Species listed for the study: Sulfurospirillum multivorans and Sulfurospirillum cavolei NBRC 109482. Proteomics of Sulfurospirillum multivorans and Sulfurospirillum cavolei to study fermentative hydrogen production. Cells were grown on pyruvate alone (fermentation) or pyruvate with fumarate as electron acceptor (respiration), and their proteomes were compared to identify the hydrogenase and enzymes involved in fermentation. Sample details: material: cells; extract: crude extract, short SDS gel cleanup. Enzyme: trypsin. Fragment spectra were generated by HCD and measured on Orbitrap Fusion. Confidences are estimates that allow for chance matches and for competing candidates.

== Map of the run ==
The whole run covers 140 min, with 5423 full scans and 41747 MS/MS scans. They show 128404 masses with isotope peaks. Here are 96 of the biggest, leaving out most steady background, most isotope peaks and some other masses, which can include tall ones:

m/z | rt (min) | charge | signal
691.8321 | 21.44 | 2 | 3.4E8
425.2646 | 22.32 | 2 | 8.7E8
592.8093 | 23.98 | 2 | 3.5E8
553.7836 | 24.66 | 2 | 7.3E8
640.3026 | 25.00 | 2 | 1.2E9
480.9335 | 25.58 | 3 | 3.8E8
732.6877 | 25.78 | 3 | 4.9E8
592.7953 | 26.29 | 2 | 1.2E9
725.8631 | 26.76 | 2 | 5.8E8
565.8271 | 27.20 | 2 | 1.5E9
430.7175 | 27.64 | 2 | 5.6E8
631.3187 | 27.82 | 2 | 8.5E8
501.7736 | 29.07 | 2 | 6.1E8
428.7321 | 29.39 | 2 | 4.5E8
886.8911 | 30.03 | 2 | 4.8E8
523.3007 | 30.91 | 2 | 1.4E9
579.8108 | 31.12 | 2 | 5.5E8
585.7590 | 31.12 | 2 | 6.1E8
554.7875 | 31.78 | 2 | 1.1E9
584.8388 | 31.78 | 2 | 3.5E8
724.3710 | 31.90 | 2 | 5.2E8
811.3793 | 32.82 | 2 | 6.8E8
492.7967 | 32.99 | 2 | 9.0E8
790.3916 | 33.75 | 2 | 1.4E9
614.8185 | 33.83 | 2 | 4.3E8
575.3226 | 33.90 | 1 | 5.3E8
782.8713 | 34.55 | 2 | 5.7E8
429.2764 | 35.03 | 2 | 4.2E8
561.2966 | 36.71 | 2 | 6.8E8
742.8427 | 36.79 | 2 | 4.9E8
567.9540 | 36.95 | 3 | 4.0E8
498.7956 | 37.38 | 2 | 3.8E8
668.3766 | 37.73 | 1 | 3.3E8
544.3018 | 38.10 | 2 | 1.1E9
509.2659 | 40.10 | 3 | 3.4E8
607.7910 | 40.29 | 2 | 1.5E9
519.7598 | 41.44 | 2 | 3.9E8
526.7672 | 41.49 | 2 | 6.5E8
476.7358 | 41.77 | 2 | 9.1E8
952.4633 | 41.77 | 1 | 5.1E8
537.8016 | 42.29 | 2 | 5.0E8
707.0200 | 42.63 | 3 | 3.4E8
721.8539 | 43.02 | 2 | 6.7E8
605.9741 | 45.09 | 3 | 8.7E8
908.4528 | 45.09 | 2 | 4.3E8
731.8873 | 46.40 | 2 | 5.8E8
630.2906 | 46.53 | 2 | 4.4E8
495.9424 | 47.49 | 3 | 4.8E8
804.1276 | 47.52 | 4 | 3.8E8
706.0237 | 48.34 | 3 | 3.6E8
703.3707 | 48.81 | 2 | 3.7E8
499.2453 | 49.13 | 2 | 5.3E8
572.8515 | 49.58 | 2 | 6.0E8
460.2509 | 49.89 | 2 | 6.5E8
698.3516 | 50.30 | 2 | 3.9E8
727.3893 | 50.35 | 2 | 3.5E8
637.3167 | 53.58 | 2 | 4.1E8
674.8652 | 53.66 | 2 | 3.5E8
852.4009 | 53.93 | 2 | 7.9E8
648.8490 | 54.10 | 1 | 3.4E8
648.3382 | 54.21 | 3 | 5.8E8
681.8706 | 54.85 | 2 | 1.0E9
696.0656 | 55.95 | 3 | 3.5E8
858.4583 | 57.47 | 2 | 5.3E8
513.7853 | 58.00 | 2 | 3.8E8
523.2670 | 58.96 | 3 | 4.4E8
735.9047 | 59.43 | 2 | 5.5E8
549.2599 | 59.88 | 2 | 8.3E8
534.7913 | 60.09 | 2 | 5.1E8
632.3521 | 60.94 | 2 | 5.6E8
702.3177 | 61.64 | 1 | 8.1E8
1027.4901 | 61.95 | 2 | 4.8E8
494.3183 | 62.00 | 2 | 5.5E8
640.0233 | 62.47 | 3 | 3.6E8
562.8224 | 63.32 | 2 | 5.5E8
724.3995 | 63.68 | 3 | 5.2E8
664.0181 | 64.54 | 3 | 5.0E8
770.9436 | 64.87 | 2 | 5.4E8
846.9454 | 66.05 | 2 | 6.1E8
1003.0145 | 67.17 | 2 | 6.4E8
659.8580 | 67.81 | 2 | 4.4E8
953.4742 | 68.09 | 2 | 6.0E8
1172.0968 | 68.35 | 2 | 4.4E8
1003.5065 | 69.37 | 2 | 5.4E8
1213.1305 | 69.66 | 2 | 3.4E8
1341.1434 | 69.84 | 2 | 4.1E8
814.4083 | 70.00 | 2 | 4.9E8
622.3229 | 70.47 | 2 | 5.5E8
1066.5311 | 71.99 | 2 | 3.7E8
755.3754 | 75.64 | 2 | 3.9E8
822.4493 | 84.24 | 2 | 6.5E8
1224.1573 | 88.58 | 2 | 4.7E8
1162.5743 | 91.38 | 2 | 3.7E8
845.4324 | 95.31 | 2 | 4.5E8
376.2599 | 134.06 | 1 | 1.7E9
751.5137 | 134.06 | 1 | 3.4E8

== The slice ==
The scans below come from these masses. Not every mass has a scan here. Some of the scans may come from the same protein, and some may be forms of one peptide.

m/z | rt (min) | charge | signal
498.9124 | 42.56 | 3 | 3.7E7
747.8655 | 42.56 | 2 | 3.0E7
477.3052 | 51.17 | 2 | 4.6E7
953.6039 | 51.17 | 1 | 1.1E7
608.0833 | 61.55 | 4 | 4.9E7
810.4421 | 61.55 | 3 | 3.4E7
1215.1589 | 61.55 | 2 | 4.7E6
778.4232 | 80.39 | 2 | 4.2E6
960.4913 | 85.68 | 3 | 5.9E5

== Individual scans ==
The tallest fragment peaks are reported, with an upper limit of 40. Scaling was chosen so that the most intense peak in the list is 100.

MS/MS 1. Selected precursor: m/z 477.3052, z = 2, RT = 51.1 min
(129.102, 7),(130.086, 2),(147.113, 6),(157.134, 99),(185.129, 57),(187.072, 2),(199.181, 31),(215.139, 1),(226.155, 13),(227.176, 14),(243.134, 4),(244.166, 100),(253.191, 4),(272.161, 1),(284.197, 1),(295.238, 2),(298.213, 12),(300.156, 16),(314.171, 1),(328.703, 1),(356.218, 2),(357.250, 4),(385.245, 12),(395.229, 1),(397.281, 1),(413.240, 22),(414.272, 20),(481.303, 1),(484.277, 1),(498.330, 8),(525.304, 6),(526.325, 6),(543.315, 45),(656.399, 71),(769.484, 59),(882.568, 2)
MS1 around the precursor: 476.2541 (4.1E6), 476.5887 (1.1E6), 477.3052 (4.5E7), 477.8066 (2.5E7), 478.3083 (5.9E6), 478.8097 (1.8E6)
Annotation: {"y1-H2O": 129.102, "y1-NH3": 130.086, "y1": 147.113, "a2": 157.134, "b2": 185.129, "int EG": 187.072, "int LI-CO": 199.181, "int IE-CO": 215.139, "y2-H2O": 226.155, "int LI": 227.176, "int IE": 243.134, "y2": 244.166, "y5++": 272.161, "b3": 298.213, "int IEG": 300.156, "y6++": 328.703, "int IIE": 356.218, "y3": 357.250, "y7++": 385.245, "int IIEG": 413.240, "y4": 414.272, "y5-H2O": 525.304, "y5": 543.315, "y6": 656.399, "y7": 769.484, "y8": 882.568}
Putative peptide: ALIIEGLPK
ID confidence: 99%

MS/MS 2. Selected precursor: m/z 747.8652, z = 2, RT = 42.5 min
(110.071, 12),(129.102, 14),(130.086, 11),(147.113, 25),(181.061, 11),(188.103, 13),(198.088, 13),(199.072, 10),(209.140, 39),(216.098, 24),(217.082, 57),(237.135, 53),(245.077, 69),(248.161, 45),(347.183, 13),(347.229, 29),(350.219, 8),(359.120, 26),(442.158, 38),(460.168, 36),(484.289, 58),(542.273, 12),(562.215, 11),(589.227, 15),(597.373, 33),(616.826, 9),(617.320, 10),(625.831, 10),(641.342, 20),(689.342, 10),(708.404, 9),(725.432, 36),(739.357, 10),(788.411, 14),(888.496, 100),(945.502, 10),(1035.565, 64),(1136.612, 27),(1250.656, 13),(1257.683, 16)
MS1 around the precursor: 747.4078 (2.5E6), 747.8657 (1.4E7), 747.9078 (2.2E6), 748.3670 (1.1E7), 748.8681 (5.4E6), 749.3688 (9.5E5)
Annotation: {"imm H": 110.071, "y1-H2O": 129.102, "y1-NH3": 130.086, "y1": 147.113, "int NT-CO": 188.103, "int NT-H2O": 198.088, "int HV-CO": 209.140, "int NT": 216.098, "a2": 217.082, "int HV": 237.135, "b2": 245.077, "y2": 248.161, "y3": 347.229, "int LHV": 350.219, "b3": 359.120, "b4-H2O": 442.158, "b4": 460.168, "y4": 484.289, "int YQLH": 542.273, "b5-H2O": 589.227, "y5": 597.373, "y10-H2O++": 616.826, "y10-NH3++": 617.320, "y10++": 625.831, "y6-NH3": 708.404, "y6": 725.432, "p-NH3++": 739.357, "y7": 888.496, "y8": 1035.565, "y9": 1136.612, "y10": 1250.656}
Putative peptide: DENTFYQLHVTK
ID confidence: 99%

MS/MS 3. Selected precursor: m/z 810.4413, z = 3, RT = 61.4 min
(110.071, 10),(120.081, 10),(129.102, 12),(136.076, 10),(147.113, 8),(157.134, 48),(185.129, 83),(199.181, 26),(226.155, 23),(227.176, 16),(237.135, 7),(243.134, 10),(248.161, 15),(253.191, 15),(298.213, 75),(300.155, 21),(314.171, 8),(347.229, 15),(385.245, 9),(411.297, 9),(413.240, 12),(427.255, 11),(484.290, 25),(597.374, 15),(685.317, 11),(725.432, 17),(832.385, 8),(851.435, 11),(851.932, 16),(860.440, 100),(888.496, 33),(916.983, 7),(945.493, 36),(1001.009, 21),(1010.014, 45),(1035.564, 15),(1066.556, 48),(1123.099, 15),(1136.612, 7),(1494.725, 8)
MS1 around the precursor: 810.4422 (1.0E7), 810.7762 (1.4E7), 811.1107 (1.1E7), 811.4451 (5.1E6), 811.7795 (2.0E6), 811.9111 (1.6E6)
Relative to scan 2, this peptide measures about 934.59 Da heavier. The peaks in common include scan 2's y2, y3, y4, y5, y6, y7, y8 and y9.
Annotation: {"imm H": 110.071, "imm F": 120.081, "y1-H2O": 129.102, "imm Y": 136.076, "y1": 147.113, "a2": 157.134, "b2": 185.129, "int LI-CO": 199.181, "int PK": 226.155, "int LI": 227.176, "int HV": 237.135, "int IE": 243.134, "y2": 248.161, "b3": 298.213, "int IEG": 300.155, "y3": 347.229, "b4": 411.297, "int IIEG": 413.240, "y4": 484.290, "y5": 597.374, "int PKDENT": 685.317, "y6": 725.432, "y14-H2O++": 851.435, "y14-NH3++": 851.932, "y14++": 860.440, "y7": 888.496, "b16++": 916.983, "y16++": 945.493, "y17-H2O++": 1001.009, "y17++": 1010.014, "y8": 1035.564, "y18++": 1066.556, "y19++": 1123.099, "y9": 1136.612, "y12": 1494.725}
Putative peptide: ALIIEGLPKDENTFYQLHVTK
ID confidence: 99%

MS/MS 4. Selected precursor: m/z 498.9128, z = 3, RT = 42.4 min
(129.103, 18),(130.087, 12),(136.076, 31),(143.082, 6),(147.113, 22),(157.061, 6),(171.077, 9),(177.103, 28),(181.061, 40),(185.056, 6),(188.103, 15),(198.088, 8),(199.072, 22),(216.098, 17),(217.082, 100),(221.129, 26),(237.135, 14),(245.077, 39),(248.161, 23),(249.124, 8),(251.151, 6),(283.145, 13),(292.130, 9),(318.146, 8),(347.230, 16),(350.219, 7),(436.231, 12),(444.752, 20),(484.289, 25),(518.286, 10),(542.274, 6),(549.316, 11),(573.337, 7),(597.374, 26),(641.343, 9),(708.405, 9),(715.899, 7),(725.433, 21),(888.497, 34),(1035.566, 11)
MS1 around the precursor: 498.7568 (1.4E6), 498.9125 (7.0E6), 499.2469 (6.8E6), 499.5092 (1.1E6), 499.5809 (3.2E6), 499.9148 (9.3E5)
The same neutral mass as scan 2, at another charge and at about the same time. Recurring here: that scan's y1, y2, y3, y4, y5, y6, y7 and y8.
Annotation: {"y1-H2O": 129.103, "y1-NH3": 130.087, "imm Y": 136.076, "y1": 147.113, "int NT-CO": 188.103, "int NT-H2O": 198.088, "int NT": 216.098, "a2": 217.082, "int TF-CO": 221.129, "int HV": 237.135, "b2": 245.077, "y2": 248.161, "int TF": 249.124, "int LH": 251.151, "int YQ": 292.130, "y3": 347.230, "int LHV": 350.219, "y7++": 444.752, "y4": 484.289, "y8++": 518.286, "int YQLH": 542.274, "y5": 597.374, "y6-NH3": 708.405, "y6": 725.433, "y7": 888.497, "y8": 1035.566}
Putative peptide: DENTFYQLHVTK
ID confidence: 99%

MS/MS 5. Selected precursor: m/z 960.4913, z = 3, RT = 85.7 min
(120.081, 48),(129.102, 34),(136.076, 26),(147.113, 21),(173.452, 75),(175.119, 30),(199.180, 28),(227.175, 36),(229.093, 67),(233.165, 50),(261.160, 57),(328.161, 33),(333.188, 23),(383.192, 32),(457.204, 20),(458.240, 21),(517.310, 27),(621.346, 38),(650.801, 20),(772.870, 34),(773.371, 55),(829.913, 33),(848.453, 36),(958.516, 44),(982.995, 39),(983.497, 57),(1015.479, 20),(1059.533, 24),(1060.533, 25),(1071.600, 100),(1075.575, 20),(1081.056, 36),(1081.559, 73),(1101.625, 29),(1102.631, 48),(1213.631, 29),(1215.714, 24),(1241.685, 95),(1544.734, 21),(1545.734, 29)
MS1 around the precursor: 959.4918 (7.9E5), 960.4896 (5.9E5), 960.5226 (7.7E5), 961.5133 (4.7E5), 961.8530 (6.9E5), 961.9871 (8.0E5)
Annotation: {"imm F": 120.081, "y1-H2O": 129.102, "imm Y": 136.076, "y1": 147.113, "b2": 229.093, "b3": 328.161, "b4": 457.204, "y18++": 982.995, "y18++ isotope": 983.497, "y20++": 1081.056, "y20++ isotope": 1081.559}
Putative peptide: NNVEFIPVPELVGKDNYAVLDAMMAK selected as M+2
ID confidence: 60%
Could also be: other, probability 40%

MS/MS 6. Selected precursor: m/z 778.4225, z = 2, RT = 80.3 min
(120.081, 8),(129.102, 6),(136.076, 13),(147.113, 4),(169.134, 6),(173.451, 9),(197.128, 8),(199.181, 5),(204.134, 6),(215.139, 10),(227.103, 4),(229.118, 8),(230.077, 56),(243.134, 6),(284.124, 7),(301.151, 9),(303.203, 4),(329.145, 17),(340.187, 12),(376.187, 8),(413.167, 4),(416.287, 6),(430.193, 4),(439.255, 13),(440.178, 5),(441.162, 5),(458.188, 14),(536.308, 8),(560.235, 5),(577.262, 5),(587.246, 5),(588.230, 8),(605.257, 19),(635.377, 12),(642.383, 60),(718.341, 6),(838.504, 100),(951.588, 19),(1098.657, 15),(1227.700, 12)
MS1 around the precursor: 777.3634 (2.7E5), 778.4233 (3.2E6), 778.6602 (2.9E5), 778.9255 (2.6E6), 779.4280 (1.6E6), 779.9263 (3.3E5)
Annotation: {"imm F": 120.081, "y1-H2O": 129.102, "y1": 147.113, "int PV-CO": 169.134, "int PV": 197.128, "y2": 204.134, "int EL-CO": 215.139, "int PE": 227.103, "int VE": 229.118, "b2": 230.077, "int EL": 243.134, "a3": 301.151, "y3": 303.203, "b3": 329.145, "int PEL": 340.187, "int VEF": 376.187, "y4": 416.287, "a4": 430.193, "int VPEL": 439.255, "b4-H2O": 440.178, "b4-NH3": 441.162, "b4": 458.188, "int PVPEL": 536.308, "a5": 577.262, "b5-H2O": 587.246, "b5-NH3": 588.230, "b5": 605.257, "int PVPELV": 635.377, "y6": 642.383, "b6": 718.341, "y8": 838.504, "y9": 951.588, "y10": 1098.657, "y11": 1227.700}
Putative peptide: NN(deam)VEFIPVPELVGK
ID confidence: 70%
Could also be: N(deam)NVEFIPVPELVGK, probability 30%
The fragments leave the site open.

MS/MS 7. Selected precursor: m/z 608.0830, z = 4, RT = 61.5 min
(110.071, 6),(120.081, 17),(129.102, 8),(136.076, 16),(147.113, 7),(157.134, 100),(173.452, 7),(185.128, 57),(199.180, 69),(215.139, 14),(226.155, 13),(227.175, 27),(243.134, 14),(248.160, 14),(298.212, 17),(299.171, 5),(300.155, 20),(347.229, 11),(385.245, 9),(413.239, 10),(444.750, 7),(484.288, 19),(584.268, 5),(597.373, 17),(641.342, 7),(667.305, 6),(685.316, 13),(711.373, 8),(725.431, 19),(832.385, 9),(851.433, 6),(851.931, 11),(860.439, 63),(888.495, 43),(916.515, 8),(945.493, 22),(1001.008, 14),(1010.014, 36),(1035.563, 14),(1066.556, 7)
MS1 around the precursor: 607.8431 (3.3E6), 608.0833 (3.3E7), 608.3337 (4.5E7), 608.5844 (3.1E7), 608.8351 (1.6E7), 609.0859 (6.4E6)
The same neutral mass as scan 3, in a different charge state and at about the same time. Recurring here: scan 3's y5, y6, y7, y8, y14++, y16++, y17++ and y18++.
Annotation: {"imm H": 110.071, "imm F": 120.081, "y1-H2O": 129.102, "imm Y": 136.076, "y1": 147.113, "a2": 157.134, "b2": 185.128, "int LI-CO": 199.180, "int IE-CO": 215.139, "int PK": 226.155, "int LI": 227.175, "int IE": 243.134, "y2": 248.160, "b3": 298.212, "int IEG": 300.155, "y3": 347.229, "int IIEG": 413.239, "y7++": 444.750, "y4": 484.288, "int PKDEN": 584.268, "y5": 597.373, "int PKDENT": 685.316, "y18+++": 711.373, "y6": 725.431, "y14-H2O++": 851.433, "y14-NH3++": 851.931, "y14++": 860.439, "y7": 888.495, "y16++": 945.493, "y17-H2O++": 1001.008, "y17++": 1010.014, "y8": 1035.563, "y18++": 1066.556}
Putative peptide: ALIIEGLPKDENTFYQLHVTK
ID confidence: 99%

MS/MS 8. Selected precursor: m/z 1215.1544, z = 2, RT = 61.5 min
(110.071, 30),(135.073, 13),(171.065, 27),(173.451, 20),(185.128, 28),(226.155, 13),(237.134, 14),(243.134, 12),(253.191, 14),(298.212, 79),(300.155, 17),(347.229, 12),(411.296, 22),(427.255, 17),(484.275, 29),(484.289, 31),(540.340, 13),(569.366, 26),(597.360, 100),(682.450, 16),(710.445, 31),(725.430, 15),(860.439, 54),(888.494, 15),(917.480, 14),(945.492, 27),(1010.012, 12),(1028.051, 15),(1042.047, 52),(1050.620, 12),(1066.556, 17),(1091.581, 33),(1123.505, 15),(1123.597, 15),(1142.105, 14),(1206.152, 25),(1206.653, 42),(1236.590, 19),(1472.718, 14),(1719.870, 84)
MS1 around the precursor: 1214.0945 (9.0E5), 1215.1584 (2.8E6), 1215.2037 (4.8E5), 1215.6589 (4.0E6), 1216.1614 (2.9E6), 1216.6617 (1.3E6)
Same neutral mass as scan 3, at another charge and at about the same time. Shared peaks include that scan's y3, y4, y6, y7, y14++, y16++, y17++ and y18++.
Annotation: {"imm H": 110.071, "b2": 185.128, "int PK": 226.155, "int HV": 237.134, "int IE": 243.134, "b3": 298.212, "int IEG": 300.155, "y3": 347.229, "b4": 411.296, "y4": 484.289, "b5": 540.340, "a6": 569.366, "b6": 597.360, "a7": 682.450, "b7": 710.445, "y6": 725.430, "y14++": 860.439, "y7": 888.494, "y16++": 945.492, "y17++": 1010.012, "b18++": 1042.047, "b10": 1050.620, "y18++": 1066.556, "b19++": 1091.581, "b20++": 1142.105, "p-H2O++": 1206.152, "p-NH3++": 1206.653, "y14": 1719.870}
Putative peptide: ALIIEGLPKDENTFYQLHVTK
ID confidence: 99%

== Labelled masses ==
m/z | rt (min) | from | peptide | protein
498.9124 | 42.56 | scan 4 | DENTFYQLHVTK | aor
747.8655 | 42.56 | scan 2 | DENTFYQLHVTK | aor
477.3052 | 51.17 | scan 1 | ALIIEGLPK | aor
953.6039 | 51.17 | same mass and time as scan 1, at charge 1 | ALIIEGLPK | aor
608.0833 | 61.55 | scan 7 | ALIIEGLPKDENTFYQLHVTK | aor
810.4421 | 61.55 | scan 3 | ALIIEGLPKDENTFYQLHVTK | aor
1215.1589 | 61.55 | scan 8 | ALIIEGLPKDENTFYQLHVTK | aor
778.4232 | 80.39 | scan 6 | NN(deam)VEFIPVPELVGK (site uncertain) | aor
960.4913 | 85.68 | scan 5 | NNVEFIPVPELVGKDNYAVLDAMMAK selected as M+2 (uncertain) | aor, if the peptide is right

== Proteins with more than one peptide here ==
- Scans 1, 2, 3, 4, 6, 7 and 8: 4 peptides of Aldehyde ferredoxin oxidoreductase (aor, A0AA86AMM1). These scans cover residues 104-138 of its 578 residues. Scan 5 may belong here too.